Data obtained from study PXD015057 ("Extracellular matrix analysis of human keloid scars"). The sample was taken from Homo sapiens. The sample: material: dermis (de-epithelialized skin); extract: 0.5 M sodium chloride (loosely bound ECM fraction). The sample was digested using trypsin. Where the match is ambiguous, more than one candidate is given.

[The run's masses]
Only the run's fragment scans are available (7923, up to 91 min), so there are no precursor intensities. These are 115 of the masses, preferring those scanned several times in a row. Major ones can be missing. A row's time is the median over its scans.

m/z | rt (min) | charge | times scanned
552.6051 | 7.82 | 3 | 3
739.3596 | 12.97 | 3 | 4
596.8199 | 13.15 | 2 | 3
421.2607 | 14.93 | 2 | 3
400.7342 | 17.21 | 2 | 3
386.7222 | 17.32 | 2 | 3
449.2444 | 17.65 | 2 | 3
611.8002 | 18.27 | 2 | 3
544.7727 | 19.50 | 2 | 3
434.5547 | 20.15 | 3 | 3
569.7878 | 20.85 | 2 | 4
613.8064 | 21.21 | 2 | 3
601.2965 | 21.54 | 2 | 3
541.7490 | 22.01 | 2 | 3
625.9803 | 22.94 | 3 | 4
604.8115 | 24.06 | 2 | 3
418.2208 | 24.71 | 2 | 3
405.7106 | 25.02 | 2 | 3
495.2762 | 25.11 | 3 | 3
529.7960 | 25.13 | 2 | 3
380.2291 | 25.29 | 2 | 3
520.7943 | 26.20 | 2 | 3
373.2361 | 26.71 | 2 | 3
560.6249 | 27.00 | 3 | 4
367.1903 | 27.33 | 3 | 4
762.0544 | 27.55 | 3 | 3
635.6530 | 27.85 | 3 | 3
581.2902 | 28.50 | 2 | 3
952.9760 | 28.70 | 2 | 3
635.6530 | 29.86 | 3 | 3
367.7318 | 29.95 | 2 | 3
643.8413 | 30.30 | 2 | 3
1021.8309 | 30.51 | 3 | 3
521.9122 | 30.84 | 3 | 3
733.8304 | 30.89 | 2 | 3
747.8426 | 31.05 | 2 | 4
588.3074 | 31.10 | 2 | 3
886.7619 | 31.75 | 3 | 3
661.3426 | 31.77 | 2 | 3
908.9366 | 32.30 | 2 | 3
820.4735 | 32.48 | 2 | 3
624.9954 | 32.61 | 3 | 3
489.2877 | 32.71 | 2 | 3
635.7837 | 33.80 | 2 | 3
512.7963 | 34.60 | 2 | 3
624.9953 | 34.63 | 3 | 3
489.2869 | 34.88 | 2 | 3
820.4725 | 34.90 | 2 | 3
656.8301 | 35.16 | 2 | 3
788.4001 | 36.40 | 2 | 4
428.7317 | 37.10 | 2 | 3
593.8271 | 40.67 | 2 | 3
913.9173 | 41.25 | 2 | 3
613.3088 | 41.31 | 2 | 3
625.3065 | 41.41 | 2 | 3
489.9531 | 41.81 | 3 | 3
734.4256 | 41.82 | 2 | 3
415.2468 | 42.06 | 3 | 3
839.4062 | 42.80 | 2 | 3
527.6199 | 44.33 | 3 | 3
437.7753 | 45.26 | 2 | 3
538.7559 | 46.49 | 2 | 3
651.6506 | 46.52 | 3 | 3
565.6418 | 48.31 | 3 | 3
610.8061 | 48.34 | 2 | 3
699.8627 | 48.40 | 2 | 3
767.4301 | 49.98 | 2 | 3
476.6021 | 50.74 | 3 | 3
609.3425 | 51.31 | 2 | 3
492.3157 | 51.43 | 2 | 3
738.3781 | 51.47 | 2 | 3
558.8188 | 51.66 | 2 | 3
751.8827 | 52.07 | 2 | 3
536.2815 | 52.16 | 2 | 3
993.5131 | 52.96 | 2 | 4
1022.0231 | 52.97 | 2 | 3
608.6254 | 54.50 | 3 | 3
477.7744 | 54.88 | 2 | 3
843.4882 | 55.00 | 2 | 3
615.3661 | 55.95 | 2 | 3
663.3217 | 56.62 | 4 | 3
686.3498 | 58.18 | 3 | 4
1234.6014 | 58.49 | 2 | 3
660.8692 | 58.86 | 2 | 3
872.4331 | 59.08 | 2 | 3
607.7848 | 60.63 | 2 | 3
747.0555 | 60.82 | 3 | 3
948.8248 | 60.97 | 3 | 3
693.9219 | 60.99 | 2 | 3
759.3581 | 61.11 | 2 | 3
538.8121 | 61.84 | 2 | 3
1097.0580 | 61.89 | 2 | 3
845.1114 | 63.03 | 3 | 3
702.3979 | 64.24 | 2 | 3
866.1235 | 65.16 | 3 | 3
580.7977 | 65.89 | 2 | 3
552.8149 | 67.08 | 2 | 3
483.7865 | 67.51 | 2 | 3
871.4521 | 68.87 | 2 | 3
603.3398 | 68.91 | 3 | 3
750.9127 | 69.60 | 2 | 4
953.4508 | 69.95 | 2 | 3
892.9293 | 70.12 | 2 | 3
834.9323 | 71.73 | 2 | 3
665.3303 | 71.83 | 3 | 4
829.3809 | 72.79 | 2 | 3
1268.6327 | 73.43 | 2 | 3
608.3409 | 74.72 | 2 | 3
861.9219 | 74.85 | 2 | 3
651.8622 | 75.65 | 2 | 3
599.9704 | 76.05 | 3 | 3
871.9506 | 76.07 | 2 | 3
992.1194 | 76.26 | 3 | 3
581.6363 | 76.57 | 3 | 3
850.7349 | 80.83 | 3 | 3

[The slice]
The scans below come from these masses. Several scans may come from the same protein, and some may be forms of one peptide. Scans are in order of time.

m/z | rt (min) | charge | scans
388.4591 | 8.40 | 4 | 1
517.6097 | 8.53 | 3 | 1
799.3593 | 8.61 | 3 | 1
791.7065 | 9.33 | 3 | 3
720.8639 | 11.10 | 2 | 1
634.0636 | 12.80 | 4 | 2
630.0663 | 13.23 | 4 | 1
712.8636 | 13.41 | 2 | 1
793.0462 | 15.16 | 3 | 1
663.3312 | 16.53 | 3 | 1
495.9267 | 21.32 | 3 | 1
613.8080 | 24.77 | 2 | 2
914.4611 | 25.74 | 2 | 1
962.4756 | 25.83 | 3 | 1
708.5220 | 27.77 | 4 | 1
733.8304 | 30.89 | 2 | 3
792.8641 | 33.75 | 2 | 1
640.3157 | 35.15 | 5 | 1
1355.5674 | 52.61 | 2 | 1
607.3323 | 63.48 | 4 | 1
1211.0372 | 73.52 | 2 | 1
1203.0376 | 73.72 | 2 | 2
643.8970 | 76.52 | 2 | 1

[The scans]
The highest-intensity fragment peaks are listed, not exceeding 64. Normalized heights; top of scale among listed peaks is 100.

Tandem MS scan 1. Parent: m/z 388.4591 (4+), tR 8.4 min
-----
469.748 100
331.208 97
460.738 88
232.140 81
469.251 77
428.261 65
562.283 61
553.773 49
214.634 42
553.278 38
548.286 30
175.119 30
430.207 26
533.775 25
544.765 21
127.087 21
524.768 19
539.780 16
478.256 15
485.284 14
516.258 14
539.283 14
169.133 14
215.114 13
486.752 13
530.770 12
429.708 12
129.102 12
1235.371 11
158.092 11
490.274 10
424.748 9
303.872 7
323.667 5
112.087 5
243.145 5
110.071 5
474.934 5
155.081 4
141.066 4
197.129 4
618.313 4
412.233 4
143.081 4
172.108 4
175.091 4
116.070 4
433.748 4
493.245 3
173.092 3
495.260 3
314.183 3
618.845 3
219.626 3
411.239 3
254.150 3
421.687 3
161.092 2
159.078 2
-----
Top hit: EGLRGPRGDQGPVGR (confidence 0.99)
Protein: Collagen alpha-2(I) chain (COL1A2, P08123)
Peaks accounted for: 112.087 immonium R-17; 127.087 int. GP-28; 155.081 int. GP; 158.092 y1-17; 159.078 a2; 169.133 int. PV-28; 175.119 y1; 197.129 int. PV; 214.634 y4(2+); 215.114 y2-17; 219.626 b4-18(2+); 232.140 y2; 243.145 y5(2+); 254.150 int. GPV; 314.183 y3-17; 331.208 y3; 411.239 y4-17; 412.233 b8(2+); 428.261 y4; 460.738 b9-18(2+); 469.748 b9(2+); 485.284 y5; 524.768 b10-18(2+); 533.775 b10(2+); 539.283 y11-18(2+); 539.780 y11-18(2+) iso1; 548.286 y11(2+); 553.278 b11-18(2+); 553.773 b11-17(2+); 562.283 b11(2+)

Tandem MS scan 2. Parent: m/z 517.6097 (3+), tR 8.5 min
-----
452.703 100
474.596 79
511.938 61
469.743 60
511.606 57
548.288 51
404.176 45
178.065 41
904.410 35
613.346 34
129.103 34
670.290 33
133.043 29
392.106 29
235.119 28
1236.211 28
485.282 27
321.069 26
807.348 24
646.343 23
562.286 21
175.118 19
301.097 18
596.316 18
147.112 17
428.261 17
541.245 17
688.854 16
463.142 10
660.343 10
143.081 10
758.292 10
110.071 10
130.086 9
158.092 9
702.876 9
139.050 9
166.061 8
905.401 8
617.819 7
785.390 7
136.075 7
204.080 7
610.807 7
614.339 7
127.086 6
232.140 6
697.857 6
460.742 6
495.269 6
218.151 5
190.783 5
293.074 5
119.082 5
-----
The same neutral mass as scan 1, in a different charge state and at about the same time. Shared peaks include that scan's b9(2+), b11(2+), y1, y2, y4, y5 and y11(2+).
Top hit: EGLRGPRGDQGPVGR (confidence 0.99)
Protein: Collagen alpha-2(I) chain (COL1A2, P08123)
Peaks accounted for: 158.092 y1-17; 175.118 y1; 232.140 y2; 428.261 y4; 460.742 b9-18(2+); 469.743 b9(2+); 474.596 y14(3+); 485.282 y5; 495.269 b5-18; 511.606 precursor-18(3+); 511.938 precursor-17(3+); 548.288 y11(2+); 562.286 b11(2+); 596.316 y6-17; 610.807 b12(2+); 613.346 y6; 617.819 y12-17(2+); 660.343 b13(2+); 688.854 b14(2+); 702.876 y14-17(2+); 785.390 y8
Apparently also in the isolation window: C(+57.02)C(+57.02)AAADPHEC(+57.02)YAK [z=3] - 147.112 y1; 218.151 y2; 321.069 b2; 392.106 b3; 463.142 b4; 541.245 y4; 670.290 y5; 807.348 y6

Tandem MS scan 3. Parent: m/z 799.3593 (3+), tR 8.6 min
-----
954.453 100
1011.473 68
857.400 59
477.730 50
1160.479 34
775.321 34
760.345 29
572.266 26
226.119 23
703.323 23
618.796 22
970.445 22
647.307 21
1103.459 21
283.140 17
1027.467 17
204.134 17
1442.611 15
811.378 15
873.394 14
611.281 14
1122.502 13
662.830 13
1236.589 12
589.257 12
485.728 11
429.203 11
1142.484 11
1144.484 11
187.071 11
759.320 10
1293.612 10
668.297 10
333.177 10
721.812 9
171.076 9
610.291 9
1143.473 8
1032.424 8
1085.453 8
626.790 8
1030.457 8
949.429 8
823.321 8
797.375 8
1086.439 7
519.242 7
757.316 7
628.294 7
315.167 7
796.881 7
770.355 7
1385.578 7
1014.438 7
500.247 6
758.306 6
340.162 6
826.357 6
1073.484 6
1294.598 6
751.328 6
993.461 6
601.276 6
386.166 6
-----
Top hit: not identified

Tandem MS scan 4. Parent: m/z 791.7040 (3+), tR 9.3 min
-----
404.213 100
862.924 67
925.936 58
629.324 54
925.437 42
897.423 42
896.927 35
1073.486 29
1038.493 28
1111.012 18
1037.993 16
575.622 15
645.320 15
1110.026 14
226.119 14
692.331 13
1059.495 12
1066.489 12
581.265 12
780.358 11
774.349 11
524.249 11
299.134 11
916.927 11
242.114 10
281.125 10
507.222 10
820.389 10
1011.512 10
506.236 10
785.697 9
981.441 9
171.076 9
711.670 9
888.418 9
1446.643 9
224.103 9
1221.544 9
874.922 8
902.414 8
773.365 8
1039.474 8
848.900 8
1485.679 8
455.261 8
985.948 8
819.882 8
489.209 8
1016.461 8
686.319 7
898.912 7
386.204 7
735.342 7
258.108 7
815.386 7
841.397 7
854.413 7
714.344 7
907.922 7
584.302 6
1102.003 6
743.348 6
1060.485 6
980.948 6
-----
Top hit: GPSGPQGPGGPP(+15.99)GP(+15.99)KGNSGEPGAP(+15.99)GSK (confidence 0.45); alternatively GPSGPQGPGGP(+15.99)P(+15.99)GPKGNSGEPGAP(+15.99)GSK (confidence 0.15); alternatively GPSGPQGP(+15.99)GGPP(+15.99)GPKGNSGEPGAP(+15.99)GSK (confidence 0.05)
Protein: Collagen alpha-1(I) chain (COL1A1, P02452), if the peptide is right
Peaks accounted for (first sequence): 171.076 int. P(+15.99)G; 224.103 b3-18; 226.119 int. PQ; 242.114 b3; 258.108 int. P(+15.99)GS; 281.125 b4-18; 299.134 b4; 386.204 y4-18; 404.213 y4; 506.236 b6-18; 507.222 b6-17; 524.249 b6; 581.265 b7; 629.324 y7; 686.319 y15(2+); 735.342 b9; 774.349 b10-18; 785.697 precursor-18(3+); 815.386 y9; 819.882 y18(2+); 820.389 y18(2+) iso1; 888.418 y20-17(2+); 896.927 y20(2+); 897.423 y20(2+) iso1; 902.414 y10; 916.927 y21-17(2+); 925.437 y21(2+); 925.936 y21(2+) iso1; 980.948 y22-17(2+); 981.441 y22-17(2+) iso1; 1016.461 y11; 1037.993 y23(2+); 1038.493 y23(2+) iso1; 1059.495 b13; 1066.489 y24(2+); 1073.486 y12; 1110.026 y25(2+)

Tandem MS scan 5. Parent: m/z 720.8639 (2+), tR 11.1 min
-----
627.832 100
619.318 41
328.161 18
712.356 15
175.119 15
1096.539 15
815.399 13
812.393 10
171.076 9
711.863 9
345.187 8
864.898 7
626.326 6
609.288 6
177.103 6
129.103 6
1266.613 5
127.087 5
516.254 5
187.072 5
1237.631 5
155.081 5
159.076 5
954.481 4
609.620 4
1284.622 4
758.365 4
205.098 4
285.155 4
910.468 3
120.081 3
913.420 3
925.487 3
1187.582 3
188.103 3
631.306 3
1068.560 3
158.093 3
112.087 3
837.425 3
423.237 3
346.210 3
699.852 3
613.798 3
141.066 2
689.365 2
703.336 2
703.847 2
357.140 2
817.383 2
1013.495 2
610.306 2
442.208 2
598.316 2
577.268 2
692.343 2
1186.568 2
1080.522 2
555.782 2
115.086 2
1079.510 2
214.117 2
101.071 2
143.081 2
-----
Top hit: GEP(+15.99)GLRGEIGNP(+15.99)GR (confidence 0.75)
Protein: Collagen alpha-2(I) chain (COL1A2, P08123), if the peptide is right
Peaks accounted for: 112.087 immonium R-17; 143.081 int. P(+15.99)G-28; 158.093 y1-17; 159.076 a2; 171.076 int. P(+15.99)G; 175.119 y1; 187.072 b2; 285.155 int. IGN; 328.161 y3-17; 345.187 y3; 357.140 b4; 442.208 y4-17; 516.254 y5; 619.318 y12-17(2+); 626.326 b6; 627.832 y12(2+); 692.343 y13(2+); 711.863 precursor-18(2+); 712.356 precursor-17(2+); 812.393 b8; 815.399 y8; 925.487 b9; 954.481 y9-17; 1079.510 b11-17; 1080.522 b11-17 iso1; 1096.539 b11; 1237.631 y12-17; 1266.613 b13

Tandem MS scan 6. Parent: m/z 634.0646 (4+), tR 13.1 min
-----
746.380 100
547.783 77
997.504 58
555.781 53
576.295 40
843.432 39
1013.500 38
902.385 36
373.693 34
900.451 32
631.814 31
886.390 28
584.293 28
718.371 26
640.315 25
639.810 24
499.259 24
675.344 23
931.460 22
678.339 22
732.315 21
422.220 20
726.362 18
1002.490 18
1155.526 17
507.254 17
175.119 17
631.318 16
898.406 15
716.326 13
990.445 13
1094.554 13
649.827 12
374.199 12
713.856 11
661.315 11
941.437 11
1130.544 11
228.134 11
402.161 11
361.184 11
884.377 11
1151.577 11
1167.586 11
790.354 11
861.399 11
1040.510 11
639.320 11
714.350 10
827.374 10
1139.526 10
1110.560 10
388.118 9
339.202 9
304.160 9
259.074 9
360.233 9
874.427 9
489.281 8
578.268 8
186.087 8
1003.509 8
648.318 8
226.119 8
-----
Top hit: GDTGAKGEP(+15.99)GP(+15.99)VGVQGPPGPAGEEGKR (confidence 0.45); alternatively GDTGAKGEP(+15.99)GPVGVQGPP(+15.99)GPAGEEGKR (confidence 0.25)
Protein: Collagen alpha-1(I) chain (COL1A1, P02452), if the peptide is right
Peaks accounted for (first sequence): 175.119 y1; 186.087 int. QG; 226.119 int. GPA; 228.134 int. VQ; 360.233 y3; 373.693 y7(2+); 402.161 b5; 422.220 y8(2+); 489.281 y4; 499.259 y10(2+); 547.783 y11(2+); 576.295 y12(2+); 578.268 b13(2+); 631.318 y13-18(2+); 631.814 y13-17(2+); 640.315 y13(2+); 675.344 y6; 716.326 b8; 718.371 y15(2+); 746.380 y7; 843.432 y8; 886.390 b10; 900.451 y9; 997.504 y10; 1002.490 y21(2+); 1094.554 y11; 1151.577 y12; 1155.526 b13

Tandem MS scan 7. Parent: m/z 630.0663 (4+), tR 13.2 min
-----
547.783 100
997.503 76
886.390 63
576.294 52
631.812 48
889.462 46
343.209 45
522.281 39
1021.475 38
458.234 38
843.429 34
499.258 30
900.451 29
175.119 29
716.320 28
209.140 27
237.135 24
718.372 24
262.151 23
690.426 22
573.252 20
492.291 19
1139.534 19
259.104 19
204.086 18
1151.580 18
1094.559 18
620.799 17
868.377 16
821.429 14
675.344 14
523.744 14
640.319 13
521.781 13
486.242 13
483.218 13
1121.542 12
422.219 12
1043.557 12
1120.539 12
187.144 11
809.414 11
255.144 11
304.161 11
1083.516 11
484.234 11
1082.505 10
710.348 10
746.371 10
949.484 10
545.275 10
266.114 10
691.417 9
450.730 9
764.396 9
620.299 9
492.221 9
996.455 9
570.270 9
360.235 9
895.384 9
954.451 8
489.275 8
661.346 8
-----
Top hit: GDTGAKGEP(+15.99)GPVGVQGPPGPAGEEGKR (confidence 0.75)
Protein: Collagen alpha-1(I) chain (COL1A1, P02452), if the peptide is right
Peaks accounted for: 175.119 y1; 343.209 y3-17; 360.235 y3; 422.219 y8(2+); 450.730 y9(2+); 483.218 b11-18(2+); 489.275 y4; 492.221 b11(2+); 499.258 y10(2+); 547.783 y11(2+); 570.270 b13(2+); 576.294 y12(2+); 631.812 y13-17(2+); 640.319 y13(2+); 675.344 y6; 716.320 b8; 718.372 y15(2+); 746.371 y7; 843.429 y8; 868.377 b10-18; 886.390 b10; 900.451 y9; 997.503 y10; 1082.505 b12; 1083.516 b12 iso1; 1094.559 y11; 1139.534 b13; 1151.580 y12

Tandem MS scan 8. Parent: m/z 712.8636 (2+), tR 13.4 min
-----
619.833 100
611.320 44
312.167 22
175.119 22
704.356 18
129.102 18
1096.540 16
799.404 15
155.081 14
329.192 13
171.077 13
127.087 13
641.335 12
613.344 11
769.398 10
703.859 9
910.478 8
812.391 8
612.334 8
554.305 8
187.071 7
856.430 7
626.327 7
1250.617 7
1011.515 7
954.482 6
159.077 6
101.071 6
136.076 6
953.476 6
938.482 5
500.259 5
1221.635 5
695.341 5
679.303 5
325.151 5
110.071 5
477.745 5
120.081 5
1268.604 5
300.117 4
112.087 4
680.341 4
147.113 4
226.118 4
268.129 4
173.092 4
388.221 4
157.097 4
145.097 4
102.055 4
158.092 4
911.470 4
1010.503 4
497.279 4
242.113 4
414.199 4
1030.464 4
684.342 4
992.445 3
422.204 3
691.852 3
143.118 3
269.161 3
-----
Top hit: AGVGEEKAEQPPGR (confidence 0.90)
Protein: Isoform 3 of Prolyl 4-hydroxylase subunit alpha-3 (P4HA3, Q7Z4N8-3)
Peaks accounted for: 101.071 a2; 102.055 immonium E; 112.087 immonium R-17; 158.092 y1-17; 175.119 y1; 312.167 y3-17; 329.192 y3; 414.199 b5; 554.305 y5; 703.859 precursor-18(2+); 704.356 precursor-17(2+); 1011.515 y9; 1096.540 b11; 1250.617 b13

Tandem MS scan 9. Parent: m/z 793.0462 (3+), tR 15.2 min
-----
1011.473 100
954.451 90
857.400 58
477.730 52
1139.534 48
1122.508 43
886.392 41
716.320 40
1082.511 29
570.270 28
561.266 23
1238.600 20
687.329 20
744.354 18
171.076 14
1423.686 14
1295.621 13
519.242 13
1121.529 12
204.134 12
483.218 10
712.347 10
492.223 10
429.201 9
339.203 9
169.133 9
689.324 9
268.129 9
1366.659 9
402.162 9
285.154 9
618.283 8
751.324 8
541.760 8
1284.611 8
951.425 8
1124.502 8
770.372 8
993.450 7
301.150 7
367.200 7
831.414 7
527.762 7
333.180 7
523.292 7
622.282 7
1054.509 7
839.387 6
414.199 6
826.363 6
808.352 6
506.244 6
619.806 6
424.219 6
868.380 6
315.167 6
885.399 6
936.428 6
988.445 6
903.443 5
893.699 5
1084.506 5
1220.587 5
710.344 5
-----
Top hit: GDTGAKGEP(+15.99)GPVGVQGPP(+15.99)GPAGEEGK (confidence 0.75)
Protein: Collagen alpha-1(I) chain (COL1A1, P02452), if the peptide is right
Peaks accounted for: 171.076 int. P(+15.99)G; 204.134 y2; 268.129 int. P(+15.99)GP; 285.154 int. GVQ; 315.167 y3-18; 333.180 y3; 367.200 int. P(+15.99)GPV; 402.162 b5; 424.219 int. P(+15.99)GPVG; 429.201 y9(2+); 477.730 y10(2+); 483.218 b11-18(2+); 492.223 b11(2+); 506.244 y11(2+); 519.242 y5; 541.760 b12(2+); 561.266 b13-18(2+); 570.270 b13(2+); 619.806 b14(2+); 687.329 y7; 712.347 b16(2+); 716.320 b8; 744.354 y8; 831.414 y18(2+); 839.387 y9-18; 857.400 y9; 868.380 b10-18; 886.392 b10; 954.451 y10; 1011.473 y11; 1054.509 a12; 1082.511 b12; 1121.529 b13-18; 1122.508 b13-17; 1139.534 b13; 1220.587 b14-18; 1238.600 b14; 1295.621 y14; 1366.659 b15; 1423.686 b16

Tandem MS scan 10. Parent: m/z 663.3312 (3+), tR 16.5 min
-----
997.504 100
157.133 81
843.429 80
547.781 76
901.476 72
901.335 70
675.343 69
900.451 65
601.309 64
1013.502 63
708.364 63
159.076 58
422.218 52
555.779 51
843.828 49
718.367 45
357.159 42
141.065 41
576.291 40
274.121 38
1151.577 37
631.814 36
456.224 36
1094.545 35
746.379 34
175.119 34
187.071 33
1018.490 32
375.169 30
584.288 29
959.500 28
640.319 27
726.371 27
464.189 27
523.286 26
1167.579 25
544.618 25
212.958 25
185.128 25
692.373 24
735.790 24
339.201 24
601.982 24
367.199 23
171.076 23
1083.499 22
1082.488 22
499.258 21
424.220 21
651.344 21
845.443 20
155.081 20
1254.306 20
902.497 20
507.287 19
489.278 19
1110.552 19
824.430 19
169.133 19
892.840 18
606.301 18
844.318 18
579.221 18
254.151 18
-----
Top hit: GEP(+15.99)GPVGVQGPPGPAGEEGKR (confidence 0.55); alternatively GEPGP(+15.99)VGVQGPPGPAGEEGKR (confidence 0.20)
Protein: Collagen alpha-1(I) chain (COL1A1, P02452), if the peptide is right
Peaks accounted for (first sequence): 155.081 int. GP; 159.076 a2; 171.076 int. P(+15.99)G; 175.119 y1; 187.071 b2; 254.151 int. GPV; 367.199 int. P(+15.99)GPV; 422.218 y8(2+); 424.220 int. P(+15.99)GPVG; 489.278 y4; 499.258 y10(2+); 523.286 int. P(+15.99)GPVGV; 547.781 y11(2+); 576.291 y12(2+); 601.309 y19(3+); 631.814 y13-17(2+); 640.319 y13(2+); 675.343 y6; 718.367 y15(2+); 746.379 y7; 843.429 y8; 900.451 y9; 997.504 y10; 1094.545 y11; 1151.577 y12

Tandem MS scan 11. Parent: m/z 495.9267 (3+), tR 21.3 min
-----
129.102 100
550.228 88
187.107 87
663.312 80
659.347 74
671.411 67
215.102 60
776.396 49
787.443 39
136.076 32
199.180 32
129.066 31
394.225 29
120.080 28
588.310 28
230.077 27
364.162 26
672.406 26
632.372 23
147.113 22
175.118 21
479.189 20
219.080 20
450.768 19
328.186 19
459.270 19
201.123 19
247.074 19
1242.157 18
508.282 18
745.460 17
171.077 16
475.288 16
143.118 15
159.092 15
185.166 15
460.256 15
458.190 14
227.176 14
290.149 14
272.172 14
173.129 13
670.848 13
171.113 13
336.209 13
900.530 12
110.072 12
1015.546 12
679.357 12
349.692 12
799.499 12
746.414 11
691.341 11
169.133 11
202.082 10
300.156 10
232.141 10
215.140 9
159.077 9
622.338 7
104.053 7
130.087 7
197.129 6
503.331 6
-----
Top hit: GANDLDIKAEGNIR (confidence 0.99)
Protein: Collagen alpha-2(V) chain (COL5A2, P05997)
Peaks accounted for: 129.066 b2; 175.118 y1; 394.225 y7(2+); 450.768 y8(2+); 458.190 int. NDLD; 459.270 y4; 508.282 y9(2+); 588.310 y5; 622.338 y11(2+); 659.347 y6; 670.848 y12-17(2+); 679.357 y12(2+); 787.443 y7; 900.530 y8; 1015.546 y9

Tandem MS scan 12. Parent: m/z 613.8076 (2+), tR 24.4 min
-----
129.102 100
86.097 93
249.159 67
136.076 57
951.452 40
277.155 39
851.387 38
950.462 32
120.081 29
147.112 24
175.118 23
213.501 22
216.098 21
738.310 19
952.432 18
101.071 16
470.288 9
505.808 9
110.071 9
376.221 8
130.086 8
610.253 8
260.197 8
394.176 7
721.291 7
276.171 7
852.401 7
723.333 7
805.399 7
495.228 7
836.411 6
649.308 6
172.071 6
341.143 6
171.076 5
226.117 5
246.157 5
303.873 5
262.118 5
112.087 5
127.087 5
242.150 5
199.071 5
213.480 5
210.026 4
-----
Top hit: YIVLQDTC(+57.02)SK (confidence 0.99)
Protein: Collagen alpha-2(V) chain (COL5A2, P05997)
Peaks accounted for: 86.097 immonium L/I; 101.071 immonium Q; 129.102 y1-18; 130.086 y1-17; 136.076 immonium Y; 147.112 y1; 242.150 int. LQ; 249.159 a2; 277.155 b2; 376.221 b3; 394.176 y3; 495.228 y4; 610.253 y5; 721.291 y6-17; 738.310 y6; 851.387 y7; 950.462 y8

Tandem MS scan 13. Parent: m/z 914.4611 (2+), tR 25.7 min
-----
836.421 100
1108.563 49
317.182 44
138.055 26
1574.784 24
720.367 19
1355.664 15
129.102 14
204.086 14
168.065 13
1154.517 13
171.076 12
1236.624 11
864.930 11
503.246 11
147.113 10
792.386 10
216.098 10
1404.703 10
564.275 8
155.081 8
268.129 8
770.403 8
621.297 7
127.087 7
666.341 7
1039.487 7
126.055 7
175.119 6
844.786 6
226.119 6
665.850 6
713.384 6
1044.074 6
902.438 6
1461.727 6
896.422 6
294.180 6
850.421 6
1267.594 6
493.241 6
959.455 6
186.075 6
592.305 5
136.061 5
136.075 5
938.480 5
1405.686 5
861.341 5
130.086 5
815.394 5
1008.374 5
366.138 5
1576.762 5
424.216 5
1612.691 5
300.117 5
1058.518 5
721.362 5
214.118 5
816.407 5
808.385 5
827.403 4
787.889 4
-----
Top hit: VGPP(+15.99)GPAGAP(+15.99)GPAGPLGEP(+15.99)GK (confidence 0.75)
Protein: Collagen alpha-2(V) chain (COL5A2, P05997), if the peptide is right
Peaks accounted for: 127.087 int. GP-28; 129.102 a2; 130.086 y1-17; 147.113 y1; 155.081 int. GP; 171.076 int. P(+15.99)G; 226.119 int. GPA; 268.129 int. GPP(+15.99); 300.117 int. GEP(+15.99); 317.182 y3; 424.216 b5; 493.241 int. PP(+15.99)GPAG; 503.246 y5; 592.305 b7; 713.384 y7; 720.367 b9; 770.403 y8; 787.889 y18(2+); 815.394 b10-18; 827.403 y19-18(2+); 836.421 y19(2+); 864.930 y20(2+); 938.480 y10; 1058.518 b13; 1108.563 y12; 1236.624 y14; 1404.703 y16; 1461.727 y17; 1574.784 y18

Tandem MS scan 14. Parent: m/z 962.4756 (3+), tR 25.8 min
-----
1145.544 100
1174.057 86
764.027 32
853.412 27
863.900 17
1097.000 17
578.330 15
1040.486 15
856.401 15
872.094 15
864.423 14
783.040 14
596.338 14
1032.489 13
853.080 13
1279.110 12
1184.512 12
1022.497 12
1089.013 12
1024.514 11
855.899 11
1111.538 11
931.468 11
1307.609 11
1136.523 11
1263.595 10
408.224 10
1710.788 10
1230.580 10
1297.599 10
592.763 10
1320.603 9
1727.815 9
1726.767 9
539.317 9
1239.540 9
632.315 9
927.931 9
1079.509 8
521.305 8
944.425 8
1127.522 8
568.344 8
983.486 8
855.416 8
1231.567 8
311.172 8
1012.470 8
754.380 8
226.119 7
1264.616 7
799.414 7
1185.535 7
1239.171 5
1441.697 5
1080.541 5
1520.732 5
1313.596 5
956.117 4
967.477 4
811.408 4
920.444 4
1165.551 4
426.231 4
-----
Top hit: GLTGPIGPP(+15.99)GPAGAP(+15.99)GDKGESGPSGPAGP(+15.99)TGAR (confidence 0.15); alternatively GLTGPIGPP(+15.99)GPAGAP(+15.99)GDKGESGPSGP(+15.99)AGPTGAR (confidence 0.15)
Protein: Collagen alpha-1(I) chain (COL1A1, P02452), if the peptide is right
Peaks accounted for (first sequence): 226.119 int. GPA; 311.172 b4-18; 408.224 b5-18; 426.231 b5; 521.305 b6-18; 539.317 b6; 568.344 a7; 578.330 b7-18; 596.338 b7; 799.414 y9; 863.900 y19(2+); 927.931 y21(2+); 983.486 y11; 1022.497 y12-18; 1040.486 y24(2+); 1097.000 y25(2+); 1127.522 y13; 1136.523 y26-18(2+); 1145.544 y26(2+); 1165.551 y27-17(2+); 1174.057 y27(2+); 1230.580 y28(2+); 1239.540 y14-17; 1279.110 y29(2+); 1307.609 y30(2+); 1313.596 y15; 1441.697 y16; 1726.767 y19

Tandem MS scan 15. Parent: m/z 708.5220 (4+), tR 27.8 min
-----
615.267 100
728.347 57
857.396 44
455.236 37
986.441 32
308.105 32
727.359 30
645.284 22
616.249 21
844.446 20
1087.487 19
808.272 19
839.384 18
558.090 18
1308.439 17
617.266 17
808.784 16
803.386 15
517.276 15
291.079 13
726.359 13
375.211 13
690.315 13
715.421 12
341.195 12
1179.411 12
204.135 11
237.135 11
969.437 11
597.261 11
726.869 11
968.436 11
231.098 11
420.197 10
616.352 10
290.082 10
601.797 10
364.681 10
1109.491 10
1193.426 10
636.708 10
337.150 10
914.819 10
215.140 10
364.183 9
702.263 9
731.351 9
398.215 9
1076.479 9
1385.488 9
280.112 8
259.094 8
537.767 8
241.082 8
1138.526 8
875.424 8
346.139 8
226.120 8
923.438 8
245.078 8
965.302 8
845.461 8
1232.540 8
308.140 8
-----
Top hit: FC(+57.02)EC(+57.02)DDREC(+57.02)IDDETEEIC(+57.02)GGHGK (confidence 0.99)
Protein: Integrin beta-like protein 1 (ITGBL1, O95965)
Peaks accounted for: 204.135 y2; 231.098 int. ET; 241.082 int. EE-18; 245.078 int. DE; 259.094 int. EE; 280.112 a2; 290.082 int. C(+57.02)E; 308.105 b2; 308.140 y6(2+); 341.195 y3; 364.681 y7(2+); 398.215 y4; 420.197 y8-18(2+); 455.236 y5; 615.267 y6; 636.708 b9(2+); 728.347 y7; 808.272 b12(2+); 839.384 y8-18; 857.396 y8; 914.819 b14-17(2+); 968.436 y9-18; 969.437 y9-18 iso1; 986.441 y9; 1087.487 y10; 1385.488 b10

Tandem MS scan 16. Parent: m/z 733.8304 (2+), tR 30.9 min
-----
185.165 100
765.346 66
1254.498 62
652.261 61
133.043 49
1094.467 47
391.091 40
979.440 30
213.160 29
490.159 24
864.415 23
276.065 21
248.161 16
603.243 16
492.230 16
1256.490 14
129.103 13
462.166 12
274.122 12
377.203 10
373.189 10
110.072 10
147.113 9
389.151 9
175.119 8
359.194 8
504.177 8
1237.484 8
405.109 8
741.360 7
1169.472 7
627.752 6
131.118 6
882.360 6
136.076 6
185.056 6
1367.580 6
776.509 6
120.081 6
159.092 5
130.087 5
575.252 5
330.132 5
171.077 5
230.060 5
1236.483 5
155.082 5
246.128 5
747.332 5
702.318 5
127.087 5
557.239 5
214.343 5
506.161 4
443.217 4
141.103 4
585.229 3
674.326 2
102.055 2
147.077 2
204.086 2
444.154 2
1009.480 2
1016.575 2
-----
Top hit: VLC(+57.02)DDVIC(+57.02)DETK (confidence 0.99)
Protein: Collagen alpha-1(I) chain (COL1A1, P02452)
Peaks accounted for: 102.055 immonium E; 129.103 y1-18; 130.087 y1-17; 133.043 immonium C(cam); 147.113 y1; 185.165 a2; 213.160 b2; 246.128 int. LC(+57.02)-28; 248.161 y2; 274.122 int. LC(+57.02); 276.065 int. C(+57.02)D; 330.132 int. DDV; 359.194 y3-18; 373.189 b3; 377.203 y3; 389.151 int. LC(+57.02)D; 391.091 int. C(+57.02)DD; 405.109 int. C(+57.02)DE; 443.217 int. DDVI; 490.159 int. C(+57.02)DDV; 492.230 y4; 504.177 int. LC(+57.02)DD; 575.252 a5; 585.229 b5-18; 603.243 b5; 627.752 y10(2+); 652.261 y5; 702.318 b6; 747.332 y6-18; 765.346 y6; 864.415 y7; 979.440 y8; 1094.467 y9; 1236.483 y10-18; 1237.484 y10-18 iso1; 1254.498 y10; 1367.580 y11

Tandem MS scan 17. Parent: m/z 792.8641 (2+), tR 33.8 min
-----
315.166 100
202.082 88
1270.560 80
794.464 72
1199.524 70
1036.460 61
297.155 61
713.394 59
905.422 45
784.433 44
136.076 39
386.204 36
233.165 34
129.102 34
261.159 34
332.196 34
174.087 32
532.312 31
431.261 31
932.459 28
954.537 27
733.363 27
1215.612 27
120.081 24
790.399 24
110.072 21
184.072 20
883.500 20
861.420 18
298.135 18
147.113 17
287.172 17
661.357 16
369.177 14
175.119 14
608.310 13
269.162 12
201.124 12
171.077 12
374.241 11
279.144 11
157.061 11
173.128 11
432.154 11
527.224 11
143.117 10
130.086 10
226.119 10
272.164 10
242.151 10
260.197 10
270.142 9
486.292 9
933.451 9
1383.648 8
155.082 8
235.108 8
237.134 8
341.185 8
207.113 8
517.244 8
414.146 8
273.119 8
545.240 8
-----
Top hit: NSIAYMDEETGNLK (confidence 0.99)
Protein: Collagen alpha-2(I) chain (COL1A2, P08123)
Peaks accounted for: 129.102 y1-18; 130.086 y1-17; 136.076 immonium Y; 147.113 y1; 173.128 int. SI-28; 174.087 a2; 184.072 b2-18; 201.124 int. SI; 202.082 b2; 207.113 int. AY-28; 235.108 int. AY; 260.197 y2; 273.119 int. TGN; 287.172 a3; 297.155 b3-18; 315.166 b3; 369.177 b4-17; 374.241 y3; 386.204 b4; 431.261 y4; 532.312 y5; 661.357 y6; 790.399 y7; 905.422 y8; 1036.460 y9; 1199.524 y10; 1270.560 y11; 1383.648 y12

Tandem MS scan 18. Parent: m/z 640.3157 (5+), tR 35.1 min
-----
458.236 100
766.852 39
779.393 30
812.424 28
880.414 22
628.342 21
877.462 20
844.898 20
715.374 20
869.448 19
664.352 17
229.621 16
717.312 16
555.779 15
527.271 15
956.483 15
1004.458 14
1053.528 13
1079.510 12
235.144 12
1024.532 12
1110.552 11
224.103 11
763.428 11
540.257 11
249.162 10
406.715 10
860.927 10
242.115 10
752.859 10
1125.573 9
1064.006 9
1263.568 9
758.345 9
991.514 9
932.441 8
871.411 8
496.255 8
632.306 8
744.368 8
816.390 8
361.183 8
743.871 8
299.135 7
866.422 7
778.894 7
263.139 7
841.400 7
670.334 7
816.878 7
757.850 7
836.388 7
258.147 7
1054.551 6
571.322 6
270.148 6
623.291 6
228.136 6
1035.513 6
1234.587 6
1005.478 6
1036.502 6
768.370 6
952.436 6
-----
Top hit: GPSGPP(+15.99)GPDGNKGEP(+15.99)GVVGAVGTAGPSGPSGLPGER (confidence 0.65)
Protein: Collagen alpha-2(I) chain (COL1A2, P08123), if the peptide is right
Peaks accounted for: 224.103 b3-18; 228.136 int. VGA; 229.621 y4(2+); 242.115 b3; 258.147 int. VGT; 299.135 b4; 361.183 y3; 406.715 y8(2+); 458.236 y4; 527.271 y11(2+); 555.779 y12(2+); 571.322 y5; 628.342 y6; 670.334 y15(2+); 715.374 y7; 717.312 b16(2+); 757.850 b17-18(2+); 758.345 b17-17(2+); 766.852 b17(2+); 812.424 y8; 816.390 b18(2+); 836.388 b19-17(2+); 844.898 b19(2+); 869.448 y9; 871.411 b20-18(2+); 880.414 b20(2+); 956.483 y10; 1035.513 y11-18; 1036.502 y11-17; 1053.528 y11; 1064.006 b25-18(2+); 1110.552 y12; 1263.568 b14

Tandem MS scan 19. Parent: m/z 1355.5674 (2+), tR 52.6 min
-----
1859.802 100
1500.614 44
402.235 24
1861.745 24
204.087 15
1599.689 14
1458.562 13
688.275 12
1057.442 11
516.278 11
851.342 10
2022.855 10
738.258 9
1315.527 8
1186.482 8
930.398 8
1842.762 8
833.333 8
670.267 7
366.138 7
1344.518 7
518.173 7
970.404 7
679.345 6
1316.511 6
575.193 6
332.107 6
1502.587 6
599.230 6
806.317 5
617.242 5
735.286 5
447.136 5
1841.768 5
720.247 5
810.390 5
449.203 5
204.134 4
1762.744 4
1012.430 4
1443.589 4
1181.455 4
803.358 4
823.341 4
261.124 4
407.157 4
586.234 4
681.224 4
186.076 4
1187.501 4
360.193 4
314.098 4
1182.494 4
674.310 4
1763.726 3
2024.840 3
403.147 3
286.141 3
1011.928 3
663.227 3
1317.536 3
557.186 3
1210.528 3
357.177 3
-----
Top hit: GIDSEDAYPYVGQEESC(+57.02)MYNPTGK (confidence 0.99)
Protein: Cathepsin K (CTSK, P43235)
Peaks accounted for: 204.134 y2; 261.124 int. YP; 286.141 b3; 314.098 int. DSE-18; 332.107 int. DSE; 360.193 int. PYV; 402.235 y4; 403.147 int. SEDA; 447.136 int. DSED; 516.278 y5; 599.230 b6-18; 617.242 b6; 670.267 b7-18; 674.310 int. PYVGQE; 679.345 y6; 688.275 b7; 810.390 y7; 833.333 b8-18; 851.342 b8; 930.398 y16(2+); 970.404 y8; 1011.928 y17(2+); 1012.430 y17(2+) iso1; 1057.442 y9; 1186.482 y10; 1210.528 b11; 1315.527 y11; 1443.589 y12; 1500.614 y13; 1599.689 y14; 1762.744 y15; 1841.768 y16-18; 1842.762 y16-17; 1859.802 y16; 2022.855 y17

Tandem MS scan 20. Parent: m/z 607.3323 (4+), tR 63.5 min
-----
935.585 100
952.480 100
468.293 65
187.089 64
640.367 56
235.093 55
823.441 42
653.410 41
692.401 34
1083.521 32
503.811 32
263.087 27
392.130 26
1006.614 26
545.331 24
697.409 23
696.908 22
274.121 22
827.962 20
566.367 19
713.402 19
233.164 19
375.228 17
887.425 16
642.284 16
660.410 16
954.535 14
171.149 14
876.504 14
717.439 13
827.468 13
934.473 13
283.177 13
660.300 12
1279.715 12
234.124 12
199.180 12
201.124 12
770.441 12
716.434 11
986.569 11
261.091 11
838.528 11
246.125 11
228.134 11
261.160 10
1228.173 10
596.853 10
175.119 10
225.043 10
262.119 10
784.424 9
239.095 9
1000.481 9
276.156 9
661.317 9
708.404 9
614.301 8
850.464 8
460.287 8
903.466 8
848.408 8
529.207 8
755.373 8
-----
Top hit: WTDGSIINFISWAPGKPRPVGK (confidence 0.90)
Protein: C-type mannose receptor 2 (MRC2, Q9UBG0)
Peaks accounted for: 283.177 int. PGK; 468.293 y9(2+); 503.811 y10(2+); 529.207 b5-18; 596.853 y11(2+); 640.367 y12(2+); 642.284 b6-18; 653.410 y6; 660.300 b6; 696.908 y13(2+); 697.409 y13(2+) iso1; 755.373 b7-18; 770.441 y14(2+); 827.468 y15(2+); 838.528 y8; 887.425 b8; 935.585 y9; 1006.614 y10; 1279.715 y12

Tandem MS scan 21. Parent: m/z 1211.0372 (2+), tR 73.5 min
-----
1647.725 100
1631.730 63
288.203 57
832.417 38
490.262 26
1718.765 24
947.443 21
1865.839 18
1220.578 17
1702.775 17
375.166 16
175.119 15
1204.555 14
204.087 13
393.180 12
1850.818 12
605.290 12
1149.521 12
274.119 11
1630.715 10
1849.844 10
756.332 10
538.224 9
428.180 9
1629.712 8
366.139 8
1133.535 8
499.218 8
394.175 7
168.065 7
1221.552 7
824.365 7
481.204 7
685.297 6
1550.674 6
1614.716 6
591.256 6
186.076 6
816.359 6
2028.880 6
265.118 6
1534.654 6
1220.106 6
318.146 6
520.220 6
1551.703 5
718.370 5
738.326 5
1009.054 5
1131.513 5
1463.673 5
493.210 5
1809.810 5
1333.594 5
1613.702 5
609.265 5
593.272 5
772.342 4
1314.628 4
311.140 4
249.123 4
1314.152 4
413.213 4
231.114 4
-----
Top hit: GSFTYFAP(+15.99)SNEAWDNLDSDIR (confidence 0.65)
Protein: Periostin (POSTN, Q15063), if the peptide is right
Peaks accounted for: 175.119 y1; 231.114 int. FT-18; 249.123 int. FT; 265.118 int. TY; 274.119 b3-18; 288.203 y2; 311.140 int. YF; 375.166 b4-18; 393.180 b4; 490.262 y4; 499.218 int. SFTY; 538.224 b5-18; 605.290 y5; 685.297 b6-18; 718.370 y6; 756.332 b7-18; 824.365 y14(2+); 832.417 y7; 947.443 y8; 1133.535 y9; 1204.555 y10; 1333.594 y11; 1629.712 y14-18; 1630.715 y14-17; 1647.725 y14; 1718.765 y15; 1865.839 y16; 2028.880 y17

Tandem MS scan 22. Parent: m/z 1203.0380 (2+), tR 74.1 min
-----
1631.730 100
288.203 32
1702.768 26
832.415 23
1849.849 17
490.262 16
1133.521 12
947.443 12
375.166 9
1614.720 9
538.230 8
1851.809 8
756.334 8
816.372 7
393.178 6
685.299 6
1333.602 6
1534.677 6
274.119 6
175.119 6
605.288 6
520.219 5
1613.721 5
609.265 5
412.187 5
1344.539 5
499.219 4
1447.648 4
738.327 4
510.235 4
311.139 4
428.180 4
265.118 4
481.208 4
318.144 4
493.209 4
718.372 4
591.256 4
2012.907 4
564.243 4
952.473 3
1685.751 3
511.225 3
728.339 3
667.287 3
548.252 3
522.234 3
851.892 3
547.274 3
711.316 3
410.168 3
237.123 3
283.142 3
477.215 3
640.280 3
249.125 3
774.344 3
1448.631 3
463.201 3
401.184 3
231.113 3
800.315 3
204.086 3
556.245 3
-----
Top hit: GSFTYFAPSNEAWDNLDSDIR (confidence 0.99)
Protein: Periostin (POSTN, Q15063)
Peaks accounted for: 175.119 y1; 231.113 int. FT-18; 237.123 int. TY-28; 249.125 int. FT; 265.118 int. TY; 274.119 b3-18; 283.142 int. YF-28; 288.203 y2; 311.139 int. YF; 375.166 b4-18; 393.178 b4; 412.187 int. FTY; 428.180 int. PSNE; 490.262 y4; 499.219 int. SFTY; 538.230 b5-18; 556.245 b5; 605.288 y5; 685.299 b6-18; 718.372 y6; 756.334 b7-18; 774.344 b7; 816.372 y14(2+); 832.415 y7; 851.892 y15(2+); 947.443 y8; 1133.521 y9; 1333.602 y11; 1447.648 y12; 1534.677 y13; 1613.721 y14-18; 1614.720 y14-18 iso1; 1631.730 y14; 1685.751 y15-17; 1702.768 y15; 1849.849 y16; 2012.907 y17

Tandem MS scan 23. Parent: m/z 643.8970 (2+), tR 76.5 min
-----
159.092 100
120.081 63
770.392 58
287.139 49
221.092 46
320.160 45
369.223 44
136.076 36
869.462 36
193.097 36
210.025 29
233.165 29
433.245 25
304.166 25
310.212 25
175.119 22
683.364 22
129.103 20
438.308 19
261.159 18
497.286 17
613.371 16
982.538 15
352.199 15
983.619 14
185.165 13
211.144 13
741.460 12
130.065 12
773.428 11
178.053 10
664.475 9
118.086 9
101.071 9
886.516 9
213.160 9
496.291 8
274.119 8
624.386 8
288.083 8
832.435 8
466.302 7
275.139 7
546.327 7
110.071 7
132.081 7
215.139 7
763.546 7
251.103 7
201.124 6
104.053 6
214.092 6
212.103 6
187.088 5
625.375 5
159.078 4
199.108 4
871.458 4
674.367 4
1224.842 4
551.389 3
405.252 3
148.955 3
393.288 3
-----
Top hit: GYVIIKPLVWV (confidence 0.99)
Protein: Serum amyloid P-component (APCS, P02743)
Peaks accounted for: 118.086 y1; 136.076 immonium Y; 159.092 immonium W; 193.097 a2; 221.092 b2; 304.166 y2; 310.212 int. PLV; 320.160 b3; 405.252 a4; 433.245 b4; 438.308 int. KPLV; 496.291 int. PLVW; 546.327 b5; 613.371 y5; 741.460 y6

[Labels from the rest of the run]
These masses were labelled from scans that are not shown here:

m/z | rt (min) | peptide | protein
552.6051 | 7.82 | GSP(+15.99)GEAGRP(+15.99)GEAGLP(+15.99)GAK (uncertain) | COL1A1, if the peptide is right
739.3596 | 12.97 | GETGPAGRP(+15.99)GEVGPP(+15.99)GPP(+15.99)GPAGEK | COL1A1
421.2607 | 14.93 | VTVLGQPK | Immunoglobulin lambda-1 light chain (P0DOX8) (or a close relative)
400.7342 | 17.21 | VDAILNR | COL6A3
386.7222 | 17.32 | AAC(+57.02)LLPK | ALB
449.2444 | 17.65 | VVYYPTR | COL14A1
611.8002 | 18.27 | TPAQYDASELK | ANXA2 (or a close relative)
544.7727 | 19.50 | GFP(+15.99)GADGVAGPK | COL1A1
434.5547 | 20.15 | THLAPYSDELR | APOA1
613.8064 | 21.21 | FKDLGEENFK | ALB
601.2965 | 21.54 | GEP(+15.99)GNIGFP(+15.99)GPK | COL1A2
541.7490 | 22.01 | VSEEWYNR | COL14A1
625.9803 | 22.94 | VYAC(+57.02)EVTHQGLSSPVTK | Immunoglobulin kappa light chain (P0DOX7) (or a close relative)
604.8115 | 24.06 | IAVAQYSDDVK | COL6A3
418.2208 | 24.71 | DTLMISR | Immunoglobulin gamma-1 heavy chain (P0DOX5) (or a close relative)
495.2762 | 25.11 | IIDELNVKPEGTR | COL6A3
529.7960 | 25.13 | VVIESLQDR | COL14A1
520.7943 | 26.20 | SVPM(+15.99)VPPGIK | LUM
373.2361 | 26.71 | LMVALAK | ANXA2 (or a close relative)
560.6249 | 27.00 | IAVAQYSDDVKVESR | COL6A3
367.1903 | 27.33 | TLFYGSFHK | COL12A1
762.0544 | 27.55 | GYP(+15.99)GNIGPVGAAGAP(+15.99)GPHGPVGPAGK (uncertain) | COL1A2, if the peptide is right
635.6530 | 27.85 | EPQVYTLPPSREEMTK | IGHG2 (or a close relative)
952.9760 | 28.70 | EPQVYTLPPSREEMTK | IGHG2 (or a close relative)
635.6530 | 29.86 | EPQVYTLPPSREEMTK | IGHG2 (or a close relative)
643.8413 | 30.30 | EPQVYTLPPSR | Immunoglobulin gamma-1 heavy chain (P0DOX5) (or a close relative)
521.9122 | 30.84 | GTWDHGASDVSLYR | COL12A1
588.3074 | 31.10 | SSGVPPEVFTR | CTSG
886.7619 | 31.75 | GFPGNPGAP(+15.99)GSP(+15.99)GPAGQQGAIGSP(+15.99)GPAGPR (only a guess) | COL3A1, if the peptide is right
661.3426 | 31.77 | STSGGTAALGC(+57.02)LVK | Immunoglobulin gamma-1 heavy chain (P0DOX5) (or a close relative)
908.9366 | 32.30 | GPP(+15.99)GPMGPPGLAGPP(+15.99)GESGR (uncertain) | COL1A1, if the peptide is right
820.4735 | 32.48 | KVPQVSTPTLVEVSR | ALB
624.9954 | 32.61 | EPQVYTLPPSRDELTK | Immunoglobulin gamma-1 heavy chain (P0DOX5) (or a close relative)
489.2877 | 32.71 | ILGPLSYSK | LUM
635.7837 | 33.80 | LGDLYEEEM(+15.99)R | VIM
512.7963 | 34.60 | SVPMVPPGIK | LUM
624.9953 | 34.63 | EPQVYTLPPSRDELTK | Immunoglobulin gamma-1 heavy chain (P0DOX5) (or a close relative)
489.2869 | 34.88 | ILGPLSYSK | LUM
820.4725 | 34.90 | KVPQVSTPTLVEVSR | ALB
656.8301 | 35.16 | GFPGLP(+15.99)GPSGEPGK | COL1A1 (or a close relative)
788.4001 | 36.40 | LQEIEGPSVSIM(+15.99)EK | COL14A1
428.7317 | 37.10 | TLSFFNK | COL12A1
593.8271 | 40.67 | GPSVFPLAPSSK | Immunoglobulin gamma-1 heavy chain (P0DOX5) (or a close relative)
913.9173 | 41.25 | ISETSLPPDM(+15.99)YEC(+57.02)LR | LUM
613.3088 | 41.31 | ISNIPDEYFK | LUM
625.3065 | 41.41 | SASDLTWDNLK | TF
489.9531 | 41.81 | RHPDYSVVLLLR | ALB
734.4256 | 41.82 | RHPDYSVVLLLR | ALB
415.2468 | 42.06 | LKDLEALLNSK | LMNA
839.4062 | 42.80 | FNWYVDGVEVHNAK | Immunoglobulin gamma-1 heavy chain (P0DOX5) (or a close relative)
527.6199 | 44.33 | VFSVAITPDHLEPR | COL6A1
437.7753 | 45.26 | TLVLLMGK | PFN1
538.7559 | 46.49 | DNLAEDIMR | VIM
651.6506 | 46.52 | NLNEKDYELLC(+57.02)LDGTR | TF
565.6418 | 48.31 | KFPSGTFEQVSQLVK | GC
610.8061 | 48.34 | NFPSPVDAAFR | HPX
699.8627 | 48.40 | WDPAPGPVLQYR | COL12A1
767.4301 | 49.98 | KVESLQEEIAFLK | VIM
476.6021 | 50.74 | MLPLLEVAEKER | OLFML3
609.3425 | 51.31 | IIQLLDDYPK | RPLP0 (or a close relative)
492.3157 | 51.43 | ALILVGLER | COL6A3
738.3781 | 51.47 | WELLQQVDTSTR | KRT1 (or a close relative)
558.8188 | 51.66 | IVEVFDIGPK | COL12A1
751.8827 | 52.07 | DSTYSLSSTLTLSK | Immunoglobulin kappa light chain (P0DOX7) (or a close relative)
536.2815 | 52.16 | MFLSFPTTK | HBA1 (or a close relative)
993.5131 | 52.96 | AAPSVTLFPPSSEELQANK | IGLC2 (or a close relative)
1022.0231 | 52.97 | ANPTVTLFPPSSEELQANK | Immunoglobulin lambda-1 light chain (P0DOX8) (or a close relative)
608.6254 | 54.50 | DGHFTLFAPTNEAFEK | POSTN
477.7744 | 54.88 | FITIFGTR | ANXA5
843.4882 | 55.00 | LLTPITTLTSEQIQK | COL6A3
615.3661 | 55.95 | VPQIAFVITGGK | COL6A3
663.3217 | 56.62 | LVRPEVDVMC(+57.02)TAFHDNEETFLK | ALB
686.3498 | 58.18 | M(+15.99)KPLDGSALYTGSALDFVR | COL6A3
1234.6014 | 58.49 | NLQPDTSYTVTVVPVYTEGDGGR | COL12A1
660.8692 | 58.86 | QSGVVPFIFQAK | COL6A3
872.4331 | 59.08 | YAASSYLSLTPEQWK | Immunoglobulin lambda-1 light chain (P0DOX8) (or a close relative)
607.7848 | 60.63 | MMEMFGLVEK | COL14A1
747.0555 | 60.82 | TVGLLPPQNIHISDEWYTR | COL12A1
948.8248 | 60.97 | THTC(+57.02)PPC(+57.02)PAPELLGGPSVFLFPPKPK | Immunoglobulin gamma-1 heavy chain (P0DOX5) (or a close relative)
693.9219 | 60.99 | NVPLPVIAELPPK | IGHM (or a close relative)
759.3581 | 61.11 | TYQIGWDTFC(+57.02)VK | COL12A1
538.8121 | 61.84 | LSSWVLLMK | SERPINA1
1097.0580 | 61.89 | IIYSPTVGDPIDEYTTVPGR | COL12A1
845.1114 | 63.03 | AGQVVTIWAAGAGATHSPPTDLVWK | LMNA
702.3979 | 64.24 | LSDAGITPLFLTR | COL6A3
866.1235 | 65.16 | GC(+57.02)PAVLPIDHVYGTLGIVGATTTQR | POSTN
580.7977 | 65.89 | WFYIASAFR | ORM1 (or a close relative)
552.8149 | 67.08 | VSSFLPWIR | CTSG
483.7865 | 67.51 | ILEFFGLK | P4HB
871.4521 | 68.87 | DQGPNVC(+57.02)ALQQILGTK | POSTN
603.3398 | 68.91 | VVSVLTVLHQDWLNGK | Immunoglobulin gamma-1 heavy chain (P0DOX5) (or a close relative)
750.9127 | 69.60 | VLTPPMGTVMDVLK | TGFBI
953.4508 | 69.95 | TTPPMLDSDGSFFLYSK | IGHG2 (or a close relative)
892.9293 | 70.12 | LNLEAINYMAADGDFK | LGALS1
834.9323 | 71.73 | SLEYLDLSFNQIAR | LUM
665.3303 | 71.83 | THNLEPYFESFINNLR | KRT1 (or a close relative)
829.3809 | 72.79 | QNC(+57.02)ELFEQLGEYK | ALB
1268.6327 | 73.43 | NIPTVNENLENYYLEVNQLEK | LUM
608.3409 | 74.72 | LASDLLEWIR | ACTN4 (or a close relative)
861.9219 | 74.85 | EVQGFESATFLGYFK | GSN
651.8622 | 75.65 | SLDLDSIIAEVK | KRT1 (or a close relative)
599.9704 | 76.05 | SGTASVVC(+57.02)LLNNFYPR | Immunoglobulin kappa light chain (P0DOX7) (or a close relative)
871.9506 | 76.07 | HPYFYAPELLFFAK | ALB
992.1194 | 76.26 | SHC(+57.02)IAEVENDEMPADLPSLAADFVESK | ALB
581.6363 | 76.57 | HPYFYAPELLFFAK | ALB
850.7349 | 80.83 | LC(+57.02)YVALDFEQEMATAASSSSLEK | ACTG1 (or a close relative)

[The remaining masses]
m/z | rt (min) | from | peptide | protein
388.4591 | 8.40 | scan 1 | EGLRGPRGDQGPVGR | COL1A2
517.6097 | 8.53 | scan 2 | EGLRGPRGDQGPVGR | COL1A2
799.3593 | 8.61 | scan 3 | not assigned | -
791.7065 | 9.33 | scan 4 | GPSGPQGPGGPP(+15.99)GP(+15.99)KGNSGEPGAP(+15.99)GSK (only a guess) | COL1A1, if the peptide is right
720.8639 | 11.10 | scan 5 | GEP(+15.99)GLRGEIGNP(+15.99)GR (uncertain) | COL1A2, if the peptide is right
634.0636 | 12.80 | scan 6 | GDTGAKGEP(+15.99)GP(+15.99)VGVQGPPGPAGEEGKR (only a guess) | COL1A1, if the peptide is right
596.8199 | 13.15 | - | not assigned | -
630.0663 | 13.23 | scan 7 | GDTGAKGEP(+15.99)GPVGVQGPPGPAGEEGKR (uncertain) | COL1A1, if the peptide is right
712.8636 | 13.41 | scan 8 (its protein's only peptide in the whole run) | AGVGEEKAEQPPGR | P4HA3 (rests on one peptide)
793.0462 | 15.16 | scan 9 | GDTGAKGEP(+15.99)GPVGVQGPP(+15.99)GPAGEEGK (uncertain) | COL1A1, if the peptide is right
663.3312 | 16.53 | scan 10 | GEP(+15.99)GPVGVQGPPGPAGEEGKR (uncertain) | COL1A1, if the peptide is right
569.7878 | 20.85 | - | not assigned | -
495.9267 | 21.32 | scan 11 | GANDLDIKAEGNIR | COL5A2
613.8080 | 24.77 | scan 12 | YIVLQDTC(+57.02)SK | COL5A2
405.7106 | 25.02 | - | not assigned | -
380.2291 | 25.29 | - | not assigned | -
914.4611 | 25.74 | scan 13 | VGPP(+15.99)GPAGAP(+15.99)GPAGPLGEP(+15.99)GK (uncertain) | COL5A2, if the peptide is right
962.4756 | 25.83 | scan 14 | GLTGPIGPP(+15.99)GPAGAP(+15.99)GDKGESGPSGPAGP(+15.99)TGAR (only a guess) | COL1A1, if the peptide is right
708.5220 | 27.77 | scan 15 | FC(+57.02)EC(+57.02)DDREC(+57.02)IDDETEEIC(+57.02)GGHGK | ITGBL1
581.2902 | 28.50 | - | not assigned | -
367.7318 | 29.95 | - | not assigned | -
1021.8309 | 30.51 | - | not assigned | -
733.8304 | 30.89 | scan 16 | VLC(+57.02)DDVIC(+57.02)DETK | COL1A1
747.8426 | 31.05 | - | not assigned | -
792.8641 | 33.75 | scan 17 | NSIAYMDEETGNLK | COL1A2
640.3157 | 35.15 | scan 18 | GPSGPP(+15.99)GPDGNKGEP(+15.99)GVVGAVGTAGPSGPSGLPGER (uncertain) | COL1A2, if the peptide is right
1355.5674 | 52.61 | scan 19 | GIDSEDAYPYVGQEESC(+57.02)MYNPTGK | CTSK
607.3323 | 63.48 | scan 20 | WTDGSIINFISWAPGKPRPVGK | MRC2
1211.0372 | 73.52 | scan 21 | GSFTYFAP(+15.99)SNEAWDNLDSDIR (uncertain) | POSTN, if the peptide is right
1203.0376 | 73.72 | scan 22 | GSFTYFAPSNEAWDNLDSDIR | POSTN
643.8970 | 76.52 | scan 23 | GYVIIKPLVWV | APCS

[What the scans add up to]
- Scans 1, 2 and 17: 2 peptides of Collagen alpha-2(I) chain (COL1A2, P08123). These scans cover residues 816-830 and 1274-1287 of its 1366 residues. Scans 5 and 18 may belong here too.
- Scans 11 and 12: 2 peptides of Collagen alpha-2(V) chain (COL5A2, P05997). These scans cover residues 1427-1440 and 1443-1452 of its 1499 residues. Scan 13 may belong here too.